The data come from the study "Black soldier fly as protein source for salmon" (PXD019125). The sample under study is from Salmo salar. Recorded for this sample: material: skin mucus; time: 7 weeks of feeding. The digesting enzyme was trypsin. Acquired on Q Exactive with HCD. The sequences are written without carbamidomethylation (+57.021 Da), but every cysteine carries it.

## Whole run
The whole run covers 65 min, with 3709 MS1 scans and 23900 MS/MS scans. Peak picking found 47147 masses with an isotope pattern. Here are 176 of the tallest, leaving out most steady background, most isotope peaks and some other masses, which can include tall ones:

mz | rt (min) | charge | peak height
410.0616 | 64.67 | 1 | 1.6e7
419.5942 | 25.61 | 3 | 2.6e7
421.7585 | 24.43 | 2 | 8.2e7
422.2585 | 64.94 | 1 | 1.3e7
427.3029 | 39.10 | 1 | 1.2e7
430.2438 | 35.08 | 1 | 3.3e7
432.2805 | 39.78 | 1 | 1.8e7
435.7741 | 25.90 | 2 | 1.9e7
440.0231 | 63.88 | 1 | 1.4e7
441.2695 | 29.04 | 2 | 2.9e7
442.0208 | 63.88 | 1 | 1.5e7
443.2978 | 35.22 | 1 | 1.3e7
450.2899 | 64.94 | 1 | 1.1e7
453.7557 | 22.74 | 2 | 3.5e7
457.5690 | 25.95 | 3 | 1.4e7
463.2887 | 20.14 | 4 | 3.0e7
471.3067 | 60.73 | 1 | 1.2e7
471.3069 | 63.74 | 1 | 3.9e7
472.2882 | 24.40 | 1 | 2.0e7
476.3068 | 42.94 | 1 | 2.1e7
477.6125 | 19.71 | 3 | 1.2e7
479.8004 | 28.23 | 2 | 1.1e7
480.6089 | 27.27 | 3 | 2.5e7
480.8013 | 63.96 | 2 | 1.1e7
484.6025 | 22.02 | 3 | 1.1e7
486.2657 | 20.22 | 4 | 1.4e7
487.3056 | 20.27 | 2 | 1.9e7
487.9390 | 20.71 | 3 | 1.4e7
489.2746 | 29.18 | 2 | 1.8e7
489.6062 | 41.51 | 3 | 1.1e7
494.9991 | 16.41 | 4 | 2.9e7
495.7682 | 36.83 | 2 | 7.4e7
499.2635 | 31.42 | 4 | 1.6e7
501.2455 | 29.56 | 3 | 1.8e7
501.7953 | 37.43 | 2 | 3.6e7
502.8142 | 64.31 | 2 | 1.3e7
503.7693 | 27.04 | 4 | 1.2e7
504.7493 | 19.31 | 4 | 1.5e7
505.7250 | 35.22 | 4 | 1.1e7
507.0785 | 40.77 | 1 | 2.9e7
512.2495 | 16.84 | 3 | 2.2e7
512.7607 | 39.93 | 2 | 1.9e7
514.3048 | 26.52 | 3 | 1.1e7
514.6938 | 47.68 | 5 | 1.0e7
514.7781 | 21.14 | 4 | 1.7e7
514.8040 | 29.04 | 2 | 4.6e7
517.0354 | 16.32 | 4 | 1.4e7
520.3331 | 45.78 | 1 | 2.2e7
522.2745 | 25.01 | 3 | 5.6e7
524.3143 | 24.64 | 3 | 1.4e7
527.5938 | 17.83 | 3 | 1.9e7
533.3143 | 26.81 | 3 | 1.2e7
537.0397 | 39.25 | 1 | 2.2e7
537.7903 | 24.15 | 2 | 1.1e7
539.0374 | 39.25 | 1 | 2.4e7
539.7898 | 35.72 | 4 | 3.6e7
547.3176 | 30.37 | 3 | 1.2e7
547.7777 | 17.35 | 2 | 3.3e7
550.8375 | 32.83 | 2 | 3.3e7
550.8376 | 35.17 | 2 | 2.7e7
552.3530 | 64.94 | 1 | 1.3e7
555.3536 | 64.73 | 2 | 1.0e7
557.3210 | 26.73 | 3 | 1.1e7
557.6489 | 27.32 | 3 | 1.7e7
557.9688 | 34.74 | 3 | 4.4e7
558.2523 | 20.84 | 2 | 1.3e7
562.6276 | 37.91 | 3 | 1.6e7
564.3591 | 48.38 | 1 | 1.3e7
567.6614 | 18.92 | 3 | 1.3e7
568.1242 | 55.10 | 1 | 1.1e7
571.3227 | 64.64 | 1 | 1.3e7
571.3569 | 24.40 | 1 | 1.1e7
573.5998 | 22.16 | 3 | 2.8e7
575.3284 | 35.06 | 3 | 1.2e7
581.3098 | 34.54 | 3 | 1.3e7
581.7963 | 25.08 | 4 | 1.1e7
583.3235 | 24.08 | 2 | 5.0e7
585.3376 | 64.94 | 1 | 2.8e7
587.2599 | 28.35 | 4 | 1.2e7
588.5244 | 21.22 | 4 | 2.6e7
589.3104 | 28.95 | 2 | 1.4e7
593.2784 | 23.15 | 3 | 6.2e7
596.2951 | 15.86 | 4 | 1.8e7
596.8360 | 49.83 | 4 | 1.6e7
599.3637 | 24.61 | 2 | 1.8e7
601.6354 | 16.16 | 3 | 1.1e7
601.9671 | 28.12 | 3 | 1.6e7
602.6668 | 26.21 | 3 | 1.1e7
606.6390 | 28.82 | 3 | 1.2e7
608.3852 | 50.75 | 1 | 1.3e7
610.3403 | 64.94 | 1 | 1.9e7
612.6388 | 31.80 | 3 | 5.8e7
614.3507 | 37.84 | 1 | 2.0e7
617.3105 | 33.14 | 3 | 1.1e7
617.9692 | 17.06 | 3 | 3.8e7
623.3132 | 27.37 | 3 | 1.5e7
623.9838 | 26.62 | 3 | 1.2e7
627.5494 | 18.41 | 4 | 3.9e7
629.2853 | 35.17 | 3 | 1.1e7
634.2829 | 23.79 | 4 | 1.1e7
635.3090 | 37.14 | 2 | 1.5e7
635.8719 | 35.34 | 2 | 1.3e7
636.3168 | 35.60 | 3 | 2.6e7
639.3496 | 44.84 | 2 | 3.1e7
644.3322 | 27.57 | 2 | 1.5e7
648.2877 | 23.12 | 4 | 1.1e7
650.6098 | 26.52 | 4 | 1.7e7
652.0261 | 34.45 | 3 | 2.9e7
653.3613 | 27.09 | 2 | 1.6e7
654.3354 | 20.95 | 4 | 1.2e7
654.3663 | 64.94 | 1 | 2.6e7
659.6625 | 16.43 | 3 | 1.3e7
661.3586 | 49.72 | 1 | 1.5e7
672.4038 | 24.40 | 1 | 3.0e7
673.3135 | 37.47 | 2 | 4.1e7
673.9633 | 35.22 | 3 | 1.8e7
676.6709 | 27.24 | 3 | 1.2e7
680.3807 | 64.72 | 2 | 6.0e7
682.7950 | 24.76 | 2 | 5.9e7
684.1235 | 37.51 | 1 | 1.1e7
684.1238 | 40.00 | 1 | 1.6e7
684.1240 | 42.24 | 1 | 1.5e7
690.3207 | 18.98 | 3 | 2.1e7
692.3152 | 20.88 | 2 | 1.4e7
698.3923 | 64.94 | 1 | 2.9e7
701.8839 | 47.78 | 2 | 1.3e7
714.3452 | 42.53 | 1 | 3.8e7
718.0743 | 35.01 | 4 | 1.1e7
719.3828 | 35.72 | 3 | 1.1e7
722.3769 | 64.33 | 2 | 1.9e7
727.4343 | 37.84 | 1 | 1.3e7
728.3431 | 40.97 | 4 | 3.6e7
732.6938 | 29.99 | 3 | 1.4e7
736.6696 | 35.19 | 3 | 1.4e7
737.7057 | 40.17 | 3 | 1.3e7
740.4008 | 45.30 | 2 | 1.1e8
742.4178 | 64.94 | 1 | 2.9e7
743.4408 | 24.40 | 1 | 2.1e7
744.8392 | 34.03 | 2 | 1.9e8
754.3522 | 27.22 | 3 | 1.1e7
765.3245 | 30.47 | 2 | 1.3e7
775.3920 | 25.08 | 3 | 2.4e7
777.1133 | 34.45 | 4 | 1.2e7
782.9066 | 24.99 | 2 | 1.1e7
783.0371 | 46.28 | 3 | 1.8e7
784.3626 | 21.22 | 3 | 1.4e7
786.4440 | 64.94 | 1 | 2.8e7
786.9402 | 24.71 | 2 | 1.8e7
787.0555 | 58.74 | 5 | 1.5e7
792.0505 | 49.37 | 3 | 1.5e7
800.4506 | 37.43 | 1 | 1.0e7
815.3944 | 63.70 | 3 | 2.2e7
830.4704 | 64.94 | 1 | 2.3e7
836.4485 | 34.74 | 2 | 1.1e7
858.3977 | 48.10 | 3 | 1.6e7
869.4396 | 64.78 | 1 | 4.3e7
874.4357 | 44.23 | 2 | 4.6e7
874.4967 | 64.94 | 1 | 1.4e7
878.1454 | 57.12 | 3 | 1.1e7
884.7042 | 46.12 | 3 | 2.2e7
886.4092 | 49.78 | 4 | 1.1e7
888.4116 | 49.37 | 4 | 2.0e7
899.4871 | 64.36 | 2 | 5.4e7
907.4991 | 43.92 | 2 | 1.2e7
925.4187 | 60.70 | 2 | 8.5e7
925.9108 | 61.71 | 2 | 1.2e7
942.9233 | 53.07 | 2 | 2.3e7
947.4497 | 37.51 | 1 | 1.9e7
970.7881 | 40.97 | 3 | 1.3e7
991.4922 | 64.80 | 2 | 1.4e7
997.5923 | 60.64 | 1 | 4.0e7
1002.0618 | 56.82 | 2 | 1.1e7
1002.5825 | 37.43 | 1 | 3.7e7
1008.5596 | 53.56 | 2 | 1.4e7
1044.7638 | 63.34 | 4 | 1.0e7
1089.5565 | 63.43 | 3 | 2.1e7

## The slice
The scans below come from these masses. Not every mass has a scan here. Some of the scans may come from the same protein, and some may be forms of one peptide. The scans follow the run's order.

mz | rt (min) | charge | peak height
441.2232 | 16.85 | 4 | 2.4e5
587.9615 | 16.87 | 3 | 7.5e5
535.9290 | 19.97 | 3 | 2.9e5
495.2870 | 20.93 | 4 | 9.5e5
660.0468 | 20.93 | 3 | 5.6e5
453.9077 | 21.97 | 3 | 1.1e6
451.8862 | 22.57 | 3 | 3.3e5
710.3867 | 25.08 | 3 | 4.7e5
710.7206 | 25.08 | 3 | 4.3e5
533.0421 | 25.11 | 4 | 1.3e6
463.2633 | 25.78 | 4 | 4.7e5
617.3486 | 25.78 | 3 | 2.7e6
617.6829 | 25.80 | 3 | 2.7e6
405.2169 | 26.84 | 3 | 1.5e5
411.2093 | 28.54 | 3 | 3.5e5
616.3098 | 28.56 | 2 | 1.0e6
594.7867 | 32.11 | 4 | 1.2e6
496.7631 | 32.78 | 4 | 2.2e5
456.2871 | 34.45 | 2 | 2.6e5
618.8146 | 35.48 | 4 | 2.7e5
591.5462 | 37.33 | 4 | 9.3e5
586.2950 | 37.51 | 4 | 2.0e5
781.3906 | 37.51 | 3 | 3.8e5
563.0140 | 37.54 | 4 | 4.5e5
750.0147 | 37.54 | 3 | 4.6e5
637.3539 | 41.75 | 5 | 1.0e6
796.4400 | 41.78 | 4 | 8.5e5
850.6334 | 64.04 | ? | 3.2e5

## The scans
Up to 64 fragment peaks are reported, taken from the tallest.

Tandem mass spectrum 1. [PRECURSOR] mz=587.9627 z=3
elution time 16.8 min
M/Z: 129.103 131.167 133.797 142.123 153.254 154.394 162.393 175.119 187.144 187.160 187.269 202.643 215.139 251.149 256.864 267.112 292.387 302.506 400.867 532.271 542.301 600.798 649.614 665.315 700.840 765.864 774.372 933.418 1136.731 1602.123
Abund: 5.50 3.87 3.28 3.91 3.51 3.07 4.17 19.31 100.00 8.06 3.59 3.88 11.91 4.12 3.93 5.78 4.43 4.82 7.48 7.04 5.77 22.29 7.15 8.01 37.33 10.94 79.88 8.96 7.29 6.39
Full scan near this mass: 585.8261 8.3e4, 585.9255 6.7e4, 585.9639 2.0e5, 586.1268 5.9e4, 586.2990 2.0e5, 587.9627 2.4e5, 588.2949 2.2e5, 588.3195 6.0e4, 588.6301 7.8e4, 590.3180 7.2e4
Top hit: TIFAEHISDECKRR
Probability: 65%
Not ruled out: TIFAEHLSDECKRR - 25%
Mass alone cannot separate the I and L versions.
Fragment matches (best match): 175.12 (y1), 532.27 (y8++), 600.80 (y9++), 665.32 (y10++), 700.84 (y11++), 774.37 (y12++), 215.14 (b2), 933.42 (y7-NH3), 765.86 (y12-NH3++), 187.14 (a2), 251.15 (int(HI))

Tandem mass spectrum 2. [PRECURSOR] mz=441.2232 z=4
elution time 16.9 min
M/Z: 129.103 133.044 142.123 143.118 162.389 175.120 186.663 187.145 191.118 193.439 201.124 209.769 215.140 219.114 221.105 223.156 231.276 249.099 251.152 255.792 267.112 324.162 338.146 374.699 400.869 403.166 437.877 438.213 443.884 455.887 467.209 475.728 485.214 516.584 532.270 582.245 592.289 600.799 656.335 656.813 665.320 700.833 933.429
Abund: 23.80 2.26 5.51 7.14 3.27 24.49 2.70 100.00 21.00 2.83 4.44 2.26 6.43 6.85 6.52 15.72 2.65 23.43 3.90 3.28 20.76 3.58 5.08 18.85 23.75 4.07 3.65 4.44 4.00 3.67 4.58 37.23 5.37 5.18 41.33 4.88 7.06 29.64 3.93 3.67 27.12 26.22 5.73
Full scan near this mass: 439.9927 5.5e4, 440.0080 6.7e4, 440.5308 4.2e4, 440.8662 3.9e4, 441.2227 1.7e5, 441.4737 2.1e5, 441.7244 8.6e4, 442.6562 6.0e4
Top hit: TIFAEHISDECKRR
Probability: 70%
Not ruled out: TIFAEHLSDECKRR - 25%
Mass alone cannot separate the I and L versions.
Fragment matches (best match): 175.12 (y1), 374.70 (y5++), 475.73 (y7++), 532.27 (y8++), 600.80 (y9++), 400.87 (y9+++), 665.32 (y10++), 443.88 (y10+++), 700.83 (y11++), 516.58 (y12+++), 215.14 (b2), 933.43 (y7-NH3), 467.21 (y7-NH3++), 592.29 (y9-NH3++), 656.81 (y10-NH3++), 187.15 (a2), 191.12 (int(FA-CO)), 201.12 (int(IS)), 219.11 (int(FA)), 223.16 (int(HI-CO)), 251.15 (int(HI)), 338.15 (int(AEH)), 485.21 (int(FAEH)), 133.04 (imm. C(cam))

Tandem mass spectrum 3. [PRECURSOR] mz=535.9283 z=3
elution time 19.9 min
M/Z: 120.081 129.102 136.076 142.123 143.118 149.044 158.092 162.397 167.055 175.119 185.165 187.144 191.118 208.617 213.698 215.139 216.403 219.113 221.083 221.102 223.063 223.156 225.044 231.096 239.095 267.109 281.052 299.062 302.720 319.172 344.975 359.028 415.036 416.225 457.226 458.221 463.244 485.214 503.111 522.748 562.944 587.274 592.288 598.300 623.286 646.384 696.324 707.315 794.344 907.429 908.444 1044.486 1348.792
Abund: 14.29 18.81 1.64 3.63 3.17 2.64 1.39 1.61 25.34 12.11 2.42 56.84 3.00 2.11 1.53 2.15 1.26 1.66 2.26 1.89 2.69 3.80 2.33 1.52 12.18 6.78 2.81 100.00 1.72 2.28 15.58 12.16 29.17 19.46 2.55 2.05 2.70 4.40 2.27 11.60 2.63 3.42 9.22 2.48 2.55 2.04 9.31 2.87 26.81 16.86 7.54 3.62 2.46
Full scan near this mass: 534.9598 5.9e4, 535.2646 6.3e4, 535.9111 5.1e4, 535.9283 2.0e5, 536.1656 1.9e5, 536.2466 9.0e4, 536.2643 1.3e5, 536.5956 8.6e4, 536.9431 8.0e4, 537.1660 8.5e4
Top hit: TIFAEHISDECKR
Probability: 70%
Not ruled out: TIFAEHLSDECKR - 25%
Mass alone cannot separate the I and L versions.
Fragment matches (best match): 175.12 (y1), 463.24 (y3), 592.29 (y4), 707.32 (y5), 794.34 (y6), 907.43 (y7), 1044.49 (y8), 522.75 (y8++), 587.27 (y9++), 696.32 (y11++), 215.14 (b2), 158.09 (y1-NH3), 187.14 (a2), 485.21 (int(FAEH)), 120.08 (imm. F)

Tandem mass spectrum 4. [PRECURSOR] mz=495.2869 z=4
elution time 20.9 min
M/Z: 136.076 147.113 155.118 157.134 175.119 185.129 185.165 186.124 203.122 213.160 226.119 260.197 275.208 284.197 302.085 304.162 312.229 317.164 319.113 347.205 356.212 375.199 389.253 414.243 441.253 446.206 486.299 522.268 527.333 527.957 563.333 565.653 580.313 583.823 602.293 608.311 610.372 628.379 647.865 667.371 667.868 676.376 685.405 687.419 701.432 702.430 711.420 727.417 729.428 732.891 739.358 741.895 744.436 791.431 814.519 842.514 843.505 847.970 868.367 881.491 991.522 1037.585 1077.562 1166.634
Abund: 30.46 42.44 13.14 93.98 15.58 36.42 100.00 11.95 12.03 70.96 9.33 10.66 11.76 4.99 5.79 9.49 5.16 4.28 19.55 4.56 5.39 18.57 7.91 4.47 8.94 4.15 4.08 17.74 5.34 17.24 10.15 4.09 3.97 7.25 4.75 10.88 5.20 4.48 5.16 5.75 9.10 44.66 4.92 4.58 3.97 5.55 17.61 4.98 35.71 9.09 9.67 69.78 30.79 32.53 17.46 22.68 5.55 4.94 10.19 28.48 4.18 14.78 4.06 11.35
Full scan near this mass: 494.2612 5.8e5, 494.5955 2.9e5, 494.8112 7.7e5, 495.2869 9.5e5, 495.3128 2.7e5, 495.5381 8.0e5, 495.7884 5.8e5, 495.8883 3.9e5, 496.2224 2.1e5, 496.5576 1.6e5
Top hit: ALVLVMGKEGVHGGQLNKK
Probability: 99%
Not ruled out: none
Fragment matches: 147.11 (y1), 275.21 (y2), 389.25 (y3), 687.42 (y6), 744.44 (y7), 881.49 (y8), 441.25 (y8++), 1037.59 (y10), 1166.63 (y11), 583.82 (y11++), 647.87 (y12++), 676.38 (y13++), 741.90 (y14++), 791.43 (y15++), 527.96 (y15+++), 847.97 (y16++), 565.65 (y16+++), 185.13 (b2), 284.20 (b3), 727.42 (y7-NH3), 667.37 (y13-H2O++), 667.87 (y13-NH3++), 732.89 (y14-H2O++), 157.13 (a2), 185.17 (int(LV-CO)), 186.12 (int(GK)), 213.16 (int(LV)), 312.23 (int(VLV)), 317.16 (int(MGK)), 446.21 (int(MGKE))

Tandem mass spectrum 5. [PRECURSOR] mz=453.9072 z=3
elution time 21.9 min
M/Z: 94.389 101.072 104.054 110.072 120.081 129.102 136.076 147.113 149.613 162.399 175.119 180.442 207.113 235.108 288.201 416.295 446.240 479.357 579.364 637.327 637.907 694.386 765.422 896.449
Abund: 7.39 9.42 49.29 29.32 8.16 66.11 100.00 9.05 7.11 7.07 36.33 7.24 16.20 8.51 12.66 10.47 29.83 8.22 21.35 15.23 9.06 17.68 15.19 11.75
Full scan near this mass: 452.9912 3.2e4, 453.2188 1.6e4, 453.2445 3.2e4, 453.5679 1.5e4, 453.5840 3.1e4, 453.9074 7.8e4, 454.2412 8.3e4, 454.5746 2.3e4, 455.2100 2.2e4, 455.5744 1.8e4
Top hit: KAYTMADYLRK
Probability: 99%
Not ruled out: none
Fragment matches: 147.11 (y1), 416.30 (y3), 579.36 (y4), 694.39 (y5), 765.42 (y6), 896.45 (y7), 129.10 (y1-H2O), 446.24 (b4-H2O), 207.11 (int(AY-CO)), 235.11 (int(AY)), 104.05 (imm. M), 136.08 (imm. Y)

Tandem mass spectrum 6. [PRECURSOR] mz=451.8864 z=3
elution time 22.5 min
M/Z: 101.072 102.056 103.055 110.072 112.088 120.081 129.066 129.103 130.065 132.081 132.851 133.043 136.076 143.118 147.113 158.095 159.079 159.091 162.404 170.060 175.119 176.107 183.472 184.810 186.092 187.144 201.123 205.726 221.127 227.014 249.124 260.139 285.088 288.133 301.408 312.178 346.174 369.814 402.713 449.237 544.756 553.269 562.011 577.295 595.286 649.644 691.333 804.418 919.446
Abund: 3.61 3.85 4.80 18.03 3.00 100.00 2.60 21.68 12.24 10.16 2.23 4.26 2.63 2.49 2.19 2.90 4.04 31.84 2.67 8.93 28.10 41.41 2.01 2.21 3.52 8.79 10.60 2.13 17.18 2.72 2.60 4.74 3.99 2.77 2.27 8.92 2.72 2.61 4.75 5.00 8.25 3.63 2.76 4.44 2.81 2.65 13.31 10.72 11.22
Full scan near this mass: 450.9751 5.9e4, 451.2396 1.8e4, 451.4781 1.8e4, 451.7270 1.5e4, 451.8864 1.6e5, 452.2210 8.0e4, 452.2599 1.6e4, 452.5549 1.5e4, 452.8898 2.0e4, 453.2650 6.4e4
Top hit: FTWDINQHHR
Probability: 99%
Not ruled out: none
Fragment matches: 175.12 (y1), 312.18 (y2), 449.24 (y3), 577.30 (y4), 691.33 (y5), 346.17 (y5++), 804.42 (y6), 402.71 (y6++), 919.45 (y7), 553.27 (y8++), 249.12 (b2), 158.10 (y1-NH3), 544.76 (y8-NH3++), 595.29 (y9-NH3++), 221.13 (a2), 260.14 (int(TW-CO)), 288.13 (int(TW)), 101.07 (imm. Q), 110.07 (imm. H), 112.09 (imm. R-NH3), 120.08 (imm. F), 159.09 (imm. W)

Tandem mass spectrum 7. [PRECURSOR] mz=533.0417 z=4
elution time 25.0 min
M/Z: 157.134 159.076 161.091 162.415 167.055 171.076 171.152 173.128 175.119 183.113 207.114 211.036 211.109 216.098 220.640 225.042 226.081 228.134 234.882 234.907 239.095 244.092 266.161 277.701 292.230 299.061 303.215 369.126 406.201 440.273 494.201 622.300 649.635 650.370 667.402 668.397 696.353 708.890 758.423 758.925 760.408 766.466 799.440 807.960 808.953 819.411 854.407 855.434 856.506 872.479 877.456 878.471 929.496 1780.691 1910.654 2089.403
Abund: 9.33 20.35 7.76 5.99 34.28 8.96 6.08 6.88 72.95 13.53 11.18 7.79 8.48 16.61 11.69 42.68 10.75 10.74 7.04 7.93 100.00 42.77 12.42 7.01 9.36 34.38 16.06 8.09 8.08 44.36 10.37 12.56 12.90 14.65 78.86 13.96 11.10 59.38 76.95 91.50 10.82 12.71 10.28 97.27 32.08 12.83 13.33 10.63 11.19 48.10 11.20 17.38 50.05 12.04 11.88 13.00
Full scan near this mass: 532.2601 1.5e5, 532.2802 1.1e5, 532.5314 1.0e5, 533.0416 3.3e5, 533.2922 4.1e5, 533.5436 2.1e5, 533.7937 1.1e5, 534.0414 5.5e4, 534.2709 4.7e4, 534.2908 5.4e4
Top hit: SAINEVVTREYTVNIHKR
Probability: 99%
Not ruled out: none
Fragment matches: 175.12 (y1), 303.22 (y2), 440.27 (y3), 220.64 (y3++), 667.40 (y5), 766.47 (y6), 708.89 (y11++), 758.42 (y12++), 807.96 (y13++), 872.48 (y14++), 929.50 (y15++), 159.08 (b2), 650.37 (y5-NH3), 799.44 (y13-NH3++), 696.35 (b7-NH3), 216.10 (int(NE-CO)), 226.08 (int(NE-H2O)), 228.13 (int(IN)), 244.09 (int(NE)), 266.16 (int(HK)), 758.93 (y12++ isotope)

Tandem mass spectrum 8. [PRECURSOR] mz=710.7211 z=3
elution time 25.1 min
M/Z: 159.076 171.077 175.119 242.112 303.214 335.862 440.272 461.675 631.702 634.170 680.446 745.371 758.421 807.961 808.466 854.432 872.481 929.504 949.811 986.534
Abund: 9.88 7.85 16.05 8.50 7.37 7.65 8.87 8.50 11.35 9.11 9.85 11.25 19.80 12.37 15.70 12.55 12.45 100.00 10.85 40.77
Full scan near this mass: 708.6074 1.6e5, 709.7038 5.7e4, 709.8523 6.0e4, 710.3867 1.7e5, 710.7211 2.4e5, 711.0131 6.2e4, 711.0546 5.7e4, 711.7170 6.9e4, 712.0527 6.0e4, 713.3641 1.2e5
Top hit: SAINEVVTREYTVNIHKR picked at isotope +1
Probability: 90%
Not ruled out: none
Fragment matches: 175.12 (y1), 303.21 (y2), 440.27 (y3), 758.42 (y12++), 807.96 (y13++), 872.48 (y14++), 929.50 (y15++), 159.08 (b2), 808.47 (y13++ isotope)

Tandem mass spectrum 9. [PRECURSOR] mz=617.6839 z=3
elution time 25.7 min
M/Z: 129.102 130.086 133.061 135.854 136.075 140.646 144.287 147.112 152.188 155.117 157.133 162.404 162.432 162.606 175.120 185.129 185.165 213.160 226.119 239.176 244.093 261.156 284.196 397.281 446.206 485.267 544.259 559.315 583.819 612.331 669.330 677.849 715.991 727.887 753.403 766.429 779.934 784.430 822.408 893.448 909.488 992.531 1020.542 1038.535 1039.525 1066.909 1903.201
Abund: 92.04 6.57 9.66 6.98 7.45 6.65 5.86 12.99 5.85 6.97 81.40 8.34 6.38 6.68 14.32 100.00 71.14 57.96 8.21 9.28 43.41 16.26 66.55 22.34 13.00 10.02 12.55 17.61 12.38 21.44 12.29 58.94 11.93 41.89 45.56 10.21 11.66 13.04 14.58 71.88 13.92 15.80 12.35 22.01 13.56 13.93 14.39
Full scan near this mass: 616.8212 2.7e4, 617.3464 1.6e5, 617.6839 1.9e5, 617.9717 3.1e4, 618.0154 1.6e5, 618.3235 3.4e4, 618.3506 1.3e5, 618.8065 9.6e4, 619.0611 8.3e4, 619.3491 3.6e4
Top hit: ALVLVMGKEGVHGGQLNK picked at isotope +1
Probability: 99%
Not ruled out: none
Fragment matches: 147.11 (y1), 261.16 (y2), 559.32 (y5), 753.40 (y7), 909.49 (y9), 1038.54 (y10), 583.82 (y11++), 612.33 (y12++), 677.85 (y13++), 185.13 (b2), 284.20 (b3), 397.28 (b4), 129.10 (y1-H2O), 130.09 (y1-NH3), 485.27 (y4-NH3), 669.33 (y13-NH3++), 157.13 (a2), 185.17 (int(LV-CO)), 213.16 (int(LV)), 446.21 (int(MGKE))

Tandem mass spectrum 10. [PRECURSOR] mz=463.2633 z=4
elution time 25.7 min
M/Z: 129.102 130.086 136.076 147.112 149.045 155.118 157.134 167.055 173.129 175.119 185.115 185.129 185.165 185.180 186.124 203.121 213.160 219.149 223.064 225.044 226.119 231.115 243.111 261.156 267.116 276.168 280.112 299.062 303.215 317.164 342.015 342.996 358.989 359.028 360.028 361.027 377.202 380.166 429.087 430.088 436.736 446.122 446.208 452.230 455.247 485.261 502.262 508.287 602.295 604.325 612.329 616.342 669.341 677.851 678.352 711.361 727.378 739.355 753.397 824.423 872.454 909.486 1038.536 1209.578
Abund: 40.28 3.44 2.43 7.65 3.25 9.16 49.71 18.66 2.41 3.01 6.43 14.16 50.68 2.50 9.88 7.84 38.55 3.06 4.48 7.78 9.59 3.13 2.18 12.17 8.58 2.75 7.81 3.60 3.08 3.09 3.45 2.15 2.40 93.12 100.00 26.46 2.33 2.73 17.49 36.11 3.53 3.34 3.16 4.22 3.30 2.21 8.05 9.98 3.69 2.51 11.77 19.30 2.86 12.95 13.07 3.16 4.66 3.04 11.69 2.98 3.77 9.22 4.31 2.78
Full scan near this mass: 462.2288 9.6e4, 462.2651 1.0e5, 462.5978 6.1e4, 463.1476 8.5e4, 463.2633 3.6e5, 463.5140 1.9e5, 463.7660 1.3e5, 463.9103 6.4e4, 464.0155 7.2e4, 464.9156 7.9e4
Against scan 4, the neutral mass is about 128.09 Da lighter. Recurring here: scan 4's b2 and y1. Moved by the same mass, divided by the ion's charge: scan 4's y3 to 261.16 (y2 here), y7 to 616.34 (y6 here), y8 to 753.40 (y7 here), y8++ to 377.20 (y7++ here), y10 to 909.49 (y9 here).
Top hit: ALVLVMGKEGVHGGQLNK
Probability: 99%
Not ruled out: none
Fragment matches: 147.11 (y1), 261.16 (y2), 616.34 (y6), 753.40 (y7), 377.20 (y7++), 909.49 (y9), 455.25 (y9++), 1038.54 (y10), 612.33 (y12++), 677.85 (y13++), 452.23 (y13+++), 727.38 (y14++), 485.26 (y14+++), 185.13 (b2), 129.10 (y1-H2O), 130.09 (y1-NH3), 669.34 (y13-NH3++), 157.13 (a2), 243.11 (int(GGQ)), 317.16 (int(MGK)), 380.17 (int(HGGQ)), 446.21 (int(MGKE)), 678.35 (y13++ isotope)

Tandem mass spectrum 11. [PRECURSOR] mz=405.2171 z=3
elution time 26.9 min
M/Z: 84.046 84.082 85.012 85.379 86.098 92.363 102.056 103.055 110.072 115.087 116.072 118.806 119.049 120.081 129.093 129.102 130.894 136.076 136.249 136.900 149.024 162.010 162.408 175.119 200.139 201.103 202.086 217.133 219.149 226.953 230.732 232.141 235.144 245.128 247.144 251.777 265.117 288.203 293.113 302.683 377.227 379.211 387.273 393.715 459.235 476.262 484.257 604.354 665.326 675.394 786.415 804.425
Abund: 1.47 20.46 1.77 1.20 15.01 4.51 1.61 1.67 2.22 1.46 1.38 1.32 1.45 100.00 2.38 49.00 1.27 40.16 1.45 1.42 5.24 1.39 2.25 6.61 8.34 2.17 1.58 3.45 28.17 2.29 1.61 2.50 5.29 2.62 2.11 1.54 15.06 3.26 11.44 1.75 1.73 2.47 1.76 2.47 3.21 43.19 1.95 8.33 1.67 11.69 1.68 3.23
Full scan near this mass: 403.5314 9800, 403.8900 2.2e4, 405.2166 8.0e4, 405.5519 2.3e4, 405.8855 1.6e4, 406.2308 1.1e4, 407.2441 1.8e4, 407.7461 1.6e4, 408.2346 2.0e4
Top hit: FVYEAKPFGR
Probability: 99%
Not ruled out: none
Fragment matches: 175.12 (y1), 232.14 (y2), 379.21 (y3), 476.26 (y4), 604.35 (y5), 302.68 (y5++), 675.39 (y6), 804.43 (y7), 484.26 (y8++), 247.14 (b2), 459.24 (y4-NH3), 786.42 (y7-H2O), 393.72 (y7-H2O++), 219.15 (a2), 200.14 (int(AK)), 217.13 (int(PF-CO)), 245.13 (int(PF)), 265.12 (int(YE-CO)), 293.11 (int(YE)), 84.05 (imm. E-H2O), 84.08 (imm. K-NH3), 102.06 (imm. E), 120.08 (imm. F), 136.08 (imm. Y)

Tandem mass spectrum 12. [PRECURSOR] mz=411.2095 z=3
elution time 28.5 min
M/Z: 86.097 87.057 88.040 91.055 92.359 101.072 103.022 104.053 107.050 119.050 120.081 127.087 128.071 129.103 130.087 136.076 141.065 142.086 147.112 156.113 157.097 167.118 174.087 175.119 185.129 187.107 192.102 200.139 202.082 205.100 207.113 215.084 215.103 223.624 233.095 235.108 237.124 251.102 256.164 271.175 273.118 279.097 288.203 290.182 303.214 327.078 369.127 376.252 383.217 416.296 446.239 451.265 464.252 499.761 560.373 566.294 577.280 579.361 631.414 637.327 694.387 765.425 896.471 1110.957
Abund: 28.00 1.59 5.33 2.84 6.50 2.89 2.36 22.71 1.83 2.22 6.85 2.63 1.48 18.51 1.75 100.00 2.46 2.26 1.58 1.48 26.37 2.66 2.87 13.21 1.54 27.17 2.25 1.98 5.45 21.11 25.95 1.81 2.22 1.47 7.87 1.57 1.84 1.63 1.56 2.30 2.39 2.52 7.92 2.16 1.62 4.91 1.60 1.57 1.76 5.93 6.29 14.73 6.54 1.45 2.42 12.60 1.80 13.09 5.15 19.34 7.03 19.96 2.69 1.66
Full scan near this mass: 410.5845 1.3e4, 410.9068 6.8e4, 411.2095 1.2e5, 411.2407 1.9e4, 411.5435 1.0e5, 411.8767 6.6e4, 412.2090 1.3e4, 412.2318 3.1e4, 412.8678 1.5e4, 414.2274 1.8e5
Relative to scan 5, this peptide measures about 128.09 Da lighter. Shifted by that mass: scan 5's y3 to 288.20 (y2 here), y4 to 451.27 (y3 here), y5 to 566.29 (y4 here), y6 to 637.33 (y5 here).
Top hit: KAYTMADYLR
Probability: 80%
Not ruled out: AYTMADYLRK - 10%
Different peptides fit this precursor.
Fragment matches (best match): 175.12 (y1), 288.20 (y2), 451.27 (y3), 566.29 (y4), 637.33 (y5), 200.14 (b2), 464.25 (b4), 271.18 (y2-NH3), 446.24 (b4-H2O), 223.62 (b4-H2O++), 577.28 (b5-H2O), 205.10 (int(TM-CO)), 207.11 (int(AY-CO)), 215.08 (int(TM-H2O)), 233.10 (int(TM)), 235.11 (int(AY)), 251.10 (int(DY-CO)), 279.10 (int(DY)), 86.10 (imm. L/I), 88.04 (imm. D), 104.05 (imm. M), 136.08 (imm. Y)

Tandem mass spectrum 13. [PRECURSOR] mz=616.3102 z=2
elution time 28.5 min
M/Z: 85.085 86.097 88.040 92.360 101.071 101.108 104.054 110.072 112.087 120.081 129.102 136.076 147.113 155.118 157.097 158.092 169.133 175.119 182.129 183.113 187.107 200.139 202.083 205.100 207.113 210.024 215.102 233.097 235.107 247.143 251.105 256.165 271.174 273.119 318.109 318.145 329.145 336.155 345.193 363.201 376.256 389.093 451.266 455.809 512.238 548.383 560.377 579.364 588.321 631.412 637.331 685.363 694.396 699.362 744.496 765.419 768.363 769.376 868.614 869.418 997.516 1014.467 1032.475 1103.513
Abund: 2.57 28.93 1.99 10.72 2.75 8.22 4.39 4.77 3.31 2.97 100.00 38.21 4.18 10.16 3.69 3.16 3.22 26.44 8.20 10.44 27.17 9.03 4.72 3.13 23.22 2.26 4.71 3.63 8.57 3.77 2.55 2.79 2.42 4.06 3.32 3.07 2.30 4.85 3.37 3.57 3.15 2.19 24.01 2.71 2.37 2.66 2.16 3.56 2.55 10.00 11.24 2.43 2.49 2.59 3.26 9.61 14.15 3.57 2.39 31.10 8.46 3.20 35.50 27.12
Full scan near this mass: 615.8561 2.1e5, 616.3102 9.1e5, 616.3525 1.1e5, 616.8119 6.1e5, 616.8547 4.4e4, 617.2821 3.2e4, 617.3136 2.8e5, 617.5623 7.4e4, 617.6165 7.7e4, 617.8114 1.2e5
Against scan 5, this peptide measures about 128.09 Da lighter. Moved by the same mass: that scan's y4 to 451.27 (y3 here), y6 to 637.33 (y5 here), y7 to 768.36 (y6 here).
Top hit: KAYTMADYLR
Probability: 99%
Not ruled out: none
Fragment matches: 175.12 (y1), 451.27 (y3), 637.33 (y5), 768.36 (y6), 869.42 (y7), 1032.48 (y8), 1103.51 (y9), 200.14 (b2), 363.20 (b3), 158.09 (y1-NH3), 271.17 (y2-NH3), 1014.47 (y8-H2O), 182.13 (b2-H2O), 183.11 (b2-NH3), 345.19 (b3-H2O), 101.11 (a1), 205.10 (int(TM-CO)), 207.11 (int(AY-CO)), 233.10 (int(TM)), 235.11 (int(AY)), 318.11 (int(MAD)), 318.15 (int(AYT-H2O)), 336.16 (int(AYT)), 86.10 (imm. L/I), 88.04 (imm. D), 104.05 (imm. M), 112.09 (imm. R-NH3), 136.08 (imm. Y)

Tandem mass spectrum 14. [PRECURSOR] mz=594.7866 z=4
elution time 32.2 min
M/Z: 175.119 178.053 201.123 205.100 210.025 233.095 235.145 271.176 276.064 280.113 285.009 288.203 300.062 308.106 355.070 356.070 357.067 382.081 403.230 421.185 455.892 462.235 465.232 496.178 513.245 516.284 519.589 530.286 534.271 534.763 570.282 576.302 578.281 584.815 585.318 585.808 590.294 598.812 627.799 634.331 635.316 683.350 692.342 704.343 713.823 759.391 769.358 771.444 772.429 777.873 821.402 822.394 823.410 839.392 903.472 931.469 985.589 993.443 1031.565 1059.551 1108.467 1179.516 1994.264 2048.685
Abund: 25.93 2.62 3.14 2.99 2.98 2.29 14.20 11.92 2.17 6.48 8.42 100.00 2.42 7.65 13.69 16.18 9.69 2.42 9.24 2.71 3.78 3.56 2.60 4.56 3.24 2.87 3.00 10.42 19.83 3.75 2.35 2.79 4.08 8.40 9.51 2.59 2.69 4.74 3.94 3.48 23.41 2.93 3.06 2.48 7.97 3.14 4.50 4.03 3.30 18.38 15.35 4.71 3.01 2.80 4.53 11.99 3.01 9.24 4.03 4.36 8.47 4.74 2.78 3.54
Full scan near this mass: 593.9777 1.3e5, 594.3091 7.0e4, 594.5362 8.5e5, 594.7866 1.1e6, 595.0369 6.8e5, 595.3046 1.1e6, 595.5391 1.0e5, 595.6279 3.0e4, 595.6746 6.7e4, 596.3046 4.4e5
Top hit: KCSVIRDSLHADGDWTMDIR picked at isotope +1
Probability: 99%
Not ruled out: none
Fragment matches: 175.12 (y1), 288.20 (y2), 403.23 (y3), 534.27 (y4), 635.32 (y5), 821.40 (y6), 993.44 (y8), 1108.47 (y9), 1179.52 (y10), 1059.55 (b9), 530.29 (b9++), 598.81 (b10++), 634.33 (b11++), 777.87 (b14++), 271.18 (y2-NH3), 465.23 (b8-NH3++), 590.29 (b10-NH3++), 769.36 (b14-NH3++), 1031.57 (a9), 201.12 (int(SL)), 205.10 (int(TM-CO)), 233.10 (int(TM))

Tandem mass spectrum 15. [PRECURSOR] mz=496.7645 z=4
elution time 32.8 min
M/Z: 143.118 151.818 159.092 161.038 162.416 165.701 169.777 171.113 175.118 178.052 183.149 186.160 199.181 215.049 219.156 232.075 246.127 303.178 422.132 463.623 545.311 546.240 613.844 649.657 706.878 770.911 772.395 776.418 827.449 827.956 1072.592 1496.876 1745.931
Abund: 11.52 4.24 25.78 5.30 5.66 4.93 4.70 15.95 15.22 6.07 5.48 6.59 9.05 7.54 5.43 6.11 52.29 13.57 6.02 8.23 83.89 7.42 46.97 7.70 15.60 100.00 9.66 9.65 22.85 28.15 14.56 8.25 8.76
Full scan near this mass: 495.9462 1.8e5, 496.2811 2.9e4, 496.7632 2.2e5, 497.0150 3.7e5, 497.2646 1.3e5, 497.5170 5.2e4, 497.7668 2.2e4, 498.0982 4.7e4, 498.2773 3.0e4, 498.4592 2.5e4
Top hit: VACIGAWHPSRVAFSVAR
Probability: 90%
Not ruled out: none
Fragment matches: 175.12 (y1), 545.31 (y10++), 613.84 (y11++), 706.88 (y12++), 770.91 (y14++), 827.45 (y15++), 171.11 (b2), 1072.59 (y10-NH3), 143.12 (a2), 232.08 (int(AC)), 159.09 (imm. W), 827.96 (y15++ isotope)

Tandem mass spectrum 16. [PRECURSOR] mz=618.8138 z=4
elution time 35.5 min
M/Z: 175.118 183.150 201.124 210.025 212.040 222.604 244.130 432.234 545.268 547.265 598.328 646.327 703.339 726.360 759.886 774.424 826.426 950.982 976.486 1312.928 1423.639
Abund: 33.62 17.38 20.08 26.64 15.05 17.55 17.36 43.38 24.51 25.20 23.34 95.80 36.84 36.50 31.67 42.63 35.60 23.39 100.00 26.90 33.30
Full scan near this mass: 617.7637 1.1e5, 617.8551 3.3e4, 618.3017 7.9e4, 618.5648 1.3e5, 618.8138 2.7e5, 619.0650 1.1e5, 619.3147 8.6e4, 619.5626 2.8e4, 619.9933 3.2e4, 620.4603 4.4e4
Top hit: KSHLMEVQLN(+0.98)GGSISDKVDWAR picked at isotope +1
Probability: 90%
Not ruled out: none
Fragment matches: 175.12 (y1), 432.23 (y3), 547.27 (y4), 646.33 (y5), 774.42 (y6), 976.49 (y8), 703.34 (y13++), 759.89 (y14++), 726.36 (b6), 201.12 (int(SI)), 244.13 (int(DK))

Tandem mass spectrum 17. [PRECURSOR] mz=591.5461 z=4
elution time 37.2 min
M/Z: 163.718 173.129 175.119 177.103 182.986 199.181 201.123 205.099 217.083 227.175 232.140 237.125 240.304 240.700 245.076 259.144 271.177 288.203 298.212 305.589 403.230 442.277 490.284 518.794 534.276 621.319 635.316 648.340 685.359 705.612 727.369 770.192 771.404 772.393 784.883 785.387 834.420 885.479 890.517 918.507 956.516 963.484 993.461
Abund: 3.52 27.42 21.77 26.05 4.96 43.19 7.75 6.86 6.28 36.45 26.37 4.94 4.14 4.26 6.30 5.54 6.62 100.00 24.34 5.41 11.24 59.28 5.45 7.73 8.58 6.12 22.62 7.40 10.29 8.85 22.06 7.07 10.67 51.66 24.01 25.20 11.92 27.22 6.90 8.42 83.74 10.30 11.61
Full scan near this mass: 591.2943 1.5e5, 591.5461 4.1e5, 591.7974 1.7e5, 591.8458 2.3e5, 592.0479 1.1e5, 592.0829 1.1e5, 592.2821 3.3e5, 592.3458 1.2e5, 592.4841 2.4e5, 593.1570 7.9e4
Top hit: KFSVIRDSLHADGDWTMDIR picked at isotope +1
Probability: 90%
Not ruled out: none
Fragment matches: 175.12 (y1), 288.20 (y2), 403.23 (y3), 534.28 (y4), 635.32 (y5), 993.46 (y8), 685.36 (b12++), 771.40 (b14++), 271.18 (y2-NH3), 259.14 (b2-NH3)

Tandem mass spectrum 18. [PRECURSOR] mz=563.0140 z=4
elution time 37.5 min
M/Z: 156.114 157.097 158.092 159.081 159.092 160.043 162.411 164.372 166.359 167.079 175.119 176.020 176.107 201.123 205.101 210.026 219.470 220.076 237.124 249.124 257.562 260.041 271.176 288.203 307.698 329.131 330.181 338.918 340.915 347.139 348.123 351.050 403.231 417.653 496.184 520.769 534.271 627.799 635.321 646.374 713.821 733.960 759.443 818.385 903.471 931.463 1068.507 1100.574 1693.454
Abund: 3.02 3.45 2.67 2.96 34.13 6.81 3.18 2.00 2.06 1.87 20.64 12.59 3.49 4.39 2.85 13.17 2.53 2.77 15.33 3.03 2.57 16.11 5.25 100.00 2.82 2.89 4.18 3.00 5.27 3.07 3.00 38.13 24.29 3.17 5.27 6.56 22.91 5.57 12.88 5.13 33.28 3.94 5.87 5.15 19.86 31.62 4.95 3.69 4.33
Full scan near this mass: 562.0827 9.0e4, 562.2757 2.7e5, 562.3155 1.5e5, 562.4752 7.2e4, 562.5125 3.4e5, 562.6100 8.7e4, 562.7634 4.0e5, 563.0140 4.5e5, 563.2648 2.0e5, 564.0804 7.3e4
Top hit: CSVIRDSLHADGDWTMDIR picked at isotope +2
Probability: 99%
Not ruled out: none
Fragment matches: 175.12 (y1), 288.20 (y2), 403.23 (y3), 534.27 (y4), 635.32 (y5), 347.14 (b3), 818.39 (b7), 931.46 (b8), 627.80 (b11++), 713.82 (b13++), 158.09 (y1-NH3), 271.18 (y2-NH3), 329.13 (b3-H2O), 220.08 (a2), 903.47 (a8), 201.12 (int(SL)), 348.12 (int(TMD)), 159.09 (imm. W)

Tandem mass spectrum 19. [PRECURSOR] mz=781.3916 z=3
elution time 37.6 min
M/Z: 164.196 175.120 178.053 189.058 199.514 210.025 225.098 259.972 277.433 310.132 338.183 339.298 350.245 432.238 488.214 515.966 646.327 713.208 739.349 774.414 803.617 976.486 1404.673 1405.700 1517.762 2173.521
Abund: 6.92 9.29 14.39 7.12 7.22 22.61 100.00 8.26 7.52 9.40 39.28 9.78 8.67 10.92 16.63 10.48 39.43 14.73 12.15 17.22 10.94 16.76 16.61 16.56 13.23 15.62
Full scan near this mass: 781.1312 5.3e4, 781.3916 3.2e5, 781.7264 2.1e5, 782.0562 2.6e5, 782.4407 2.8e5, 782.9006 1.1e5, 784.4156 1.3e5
Top hit: SHLMEVQLNGGSISDKVDWAR
Probability: 90%
Not ruled out: none
Fragment matches: 175.12 (y1), 432.24 (y3), 646.33 (y5), 774.41 (y6), 976.49 (y8), 1404.67 (y13), 1517.76 (y14), 225.10 (b2), 338.18 (b3), 488.21 (int(MEVQ))

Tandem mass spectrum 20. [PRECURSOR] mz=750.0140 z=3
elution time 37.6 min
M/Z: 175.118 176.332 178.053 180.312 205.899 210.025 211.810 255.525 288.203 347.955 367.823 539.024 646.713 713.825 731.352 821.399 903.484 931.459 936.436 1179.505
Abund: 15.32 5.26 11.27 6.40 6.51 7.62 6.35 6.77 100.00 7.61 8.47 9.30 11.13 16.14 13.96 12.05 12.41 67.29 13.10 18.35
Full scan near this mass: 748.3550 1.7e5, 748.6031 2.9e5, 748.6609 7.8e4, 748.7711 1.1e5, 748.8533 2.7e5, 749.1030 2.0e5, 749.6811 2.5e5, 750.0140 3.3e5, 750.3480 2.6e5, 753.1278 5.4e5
Top hit: CSVIRDSLHADGDWTMDIR picked at isotope +1
Probability: 90%
Not ruled out: none
Fragment matches: 175.12 (y1), 288.20 (y2), 821.40 (y6), 936.44 (y7), 1179.51 (y10), 731.35 (b6), 931.46 (b8), 713.83 (b13++)

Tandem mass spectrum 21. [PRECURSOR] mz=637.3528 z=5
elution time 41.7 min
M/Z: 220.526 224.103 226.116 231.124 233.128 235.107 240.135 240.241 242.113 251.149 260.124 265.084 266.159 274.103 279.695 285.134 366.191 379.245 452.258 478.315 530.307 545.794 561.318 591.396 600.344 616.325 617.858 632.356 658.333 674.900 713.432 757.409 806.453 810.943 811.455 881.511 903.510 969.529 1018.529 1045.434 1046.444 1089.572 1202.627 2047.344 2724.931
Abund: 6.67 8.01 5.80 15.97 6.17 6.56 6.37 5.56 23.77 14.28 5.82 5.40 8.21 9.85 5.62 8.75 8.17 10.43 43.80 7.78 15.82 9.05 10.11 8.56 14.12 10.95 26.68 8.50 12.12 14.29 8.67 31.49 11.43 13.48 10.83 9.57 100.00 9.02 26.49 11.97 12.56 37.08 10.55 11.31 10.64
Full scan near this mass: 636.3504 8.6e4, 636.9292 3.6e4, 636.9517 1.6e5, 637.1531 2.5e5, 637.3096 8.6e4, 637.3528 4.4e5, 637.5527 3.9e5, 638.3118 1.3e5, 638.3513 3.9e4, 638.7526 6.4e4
Top hit: KHIVLESGKEILTGDVGTTIADPYLHFVK picked at isotope +2
Probability: 90%
Not ruled out: none
Fragment matches: 530.31 (y4), 806.45 (y6), 903.51 (y7), 452.26 (y7++), 1018.53 (y8), 1089.57 (y9), 266.16 (b2), 379.25 (b3), 478.32 (b4), 591.40 (b5), 561.32 (b10++), 617.86 (b11++), 810.94 (b15++), 242.11 (int(GTT-H2O)), 251.15 (int(HI)), 260.12 (int(GTT)), 274.10 (int(ESG)), 285.13 (int(HF)), 658.33 (int(PYLHF))

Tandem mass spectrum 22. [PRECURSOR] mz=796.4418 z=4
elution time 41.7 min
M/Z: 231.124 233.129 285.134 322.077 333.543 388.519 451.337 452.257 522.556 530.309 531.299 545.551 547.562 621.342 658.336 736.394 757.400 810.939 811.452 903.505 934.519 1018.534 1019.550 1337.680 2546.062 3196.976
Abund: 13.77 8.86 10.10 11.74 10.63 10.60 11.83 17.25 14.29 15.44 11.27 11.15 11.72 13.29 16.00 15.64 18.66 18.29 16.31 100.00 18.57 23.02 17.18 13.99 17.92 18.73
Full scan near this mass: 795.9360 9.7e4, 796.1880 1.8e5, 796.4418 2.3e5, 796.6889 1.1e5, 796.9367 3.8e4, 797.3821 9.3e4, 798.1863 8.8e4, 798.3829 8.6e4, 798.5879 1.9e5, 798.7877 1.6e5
Top hit: KHIVLESGKEILTGDVGTTIADPYLHFVK picked at isotope +2
Probability: 60%
Not ruled out: none
Fragment matches: 530.31 (y4), 903.51 (y7), 452.26 (y7++), 1018.53 (y8), 810.94 (b15++), 658.34 (int(PYLHF)), 757.40 (int(PYLHFV))

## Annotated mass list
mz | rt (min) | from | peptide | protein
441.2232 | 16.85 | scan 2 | TIFAEHISDECKRR (I or L uncertain) | RL3
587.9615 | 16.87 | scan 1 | TIFAEHISDECKRR (I or L uncertain) | RL3
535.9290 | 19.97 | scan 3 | TIFAEHISDECKR (I or L uncertain) | RL3
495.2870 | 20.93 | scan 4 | ALVLVMGKEGVHGGQLNKK | PROF2
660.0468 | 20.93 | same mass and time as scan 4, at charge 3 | ALVLVMGKEGVHGGQLNKK | PROF2
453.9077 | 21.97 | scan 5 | KAYTMADYLRK | PROF2
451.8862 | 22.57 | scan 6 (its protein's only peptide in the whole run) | FTWDINQHHR | Sulfotransferase (A0A1S3QBU4) (rests on one peptide)
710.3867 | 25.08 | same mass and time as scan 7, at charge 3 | SAINEVVTREYTVNIHKR | RL31
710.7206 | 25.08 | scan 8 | SAINEVVTREYTVNIHKR picked at isotope +1 | RL31
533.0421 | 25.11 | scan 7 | SAINEVVTREYTVNIHKR | RL31
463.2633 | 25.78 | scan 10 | ALVLVMGKEGVHGGQLNK | PROF2
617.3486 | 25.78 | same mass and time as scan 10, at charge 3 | ALVLVMGKEGVHGGQLNK | PROF2
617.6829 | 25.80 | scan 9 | ALVLVMGKEGVHGGQLNK picked at isotope +1 | PROF2
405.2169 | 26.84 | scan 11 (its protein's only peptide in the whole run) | FVYEAKPFGR | NCCRP-1 (rests on one peptide)
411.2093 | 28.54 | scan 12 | KAYTMADYLR (uncertain) | PROF2, if the peptide is right
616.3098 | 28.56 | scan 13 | KAYTMADYLR | PROF2
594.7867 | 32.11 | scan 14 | KCSVIRDSLHADGDWTMDIR picked at isotope +1 | a variant or close relative of PROF2
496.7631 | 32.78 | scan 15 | VACIGAWHPSRVAFSVAR | RL3
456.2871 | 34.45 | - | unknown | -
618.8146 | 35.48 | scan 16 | KSHLMEVQLN(+0.98)GGSISDKVDWAR picked at isotope +1 | RL3
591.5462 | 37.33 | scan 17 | KFSVIRDSLHADGDWTMDIR picked at isotope +1 | PROF2
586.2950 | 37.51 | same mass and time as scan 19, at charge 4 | SHLMEVQLNGGSISDKVDWAR | RL3
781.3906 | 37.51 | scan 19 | SHLMEVQLNGGSISDKVDWAR | RL3
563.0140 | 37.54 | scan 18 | CSVIRDSLHADGDWTMDIR picked at isotope +2 | a variant or close relative of PROF2
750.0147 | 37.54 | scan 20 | CSVIRDSLHADGDWTMDIR picked at isotope +1 | a variant or close relative of PROF2
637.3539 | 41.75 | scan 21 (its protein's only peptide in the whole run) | KHIVLESGKEILTGDVGTTIADPYLHFVK picked at isotope +2 | COF2 (rests on one peptide)
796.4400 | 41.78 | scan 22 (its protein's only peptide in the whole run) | KHIVLESGKEILTGDVGTTIADPYLHFVK picked at isotope +2 (uncertain) | COF2, if the peptide is right (rests on one peptide)
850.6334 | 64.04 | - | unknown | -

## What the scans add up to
- Scans 1, 2, 3, 15, 16 and 19: 5 peptides of Large ribosomal subunit protein uL3 (RL3, B5X8D6). These scans cover residues 104-117, 177-198 and 251-268 of its 403 residues.
- Scans 4, 5, 9, 10, 13, 14, 17, 18 and 20: 7 peptides of Profilin (PROF2, B5X4T2) or of its close relatives. Scan 12 may belong here too.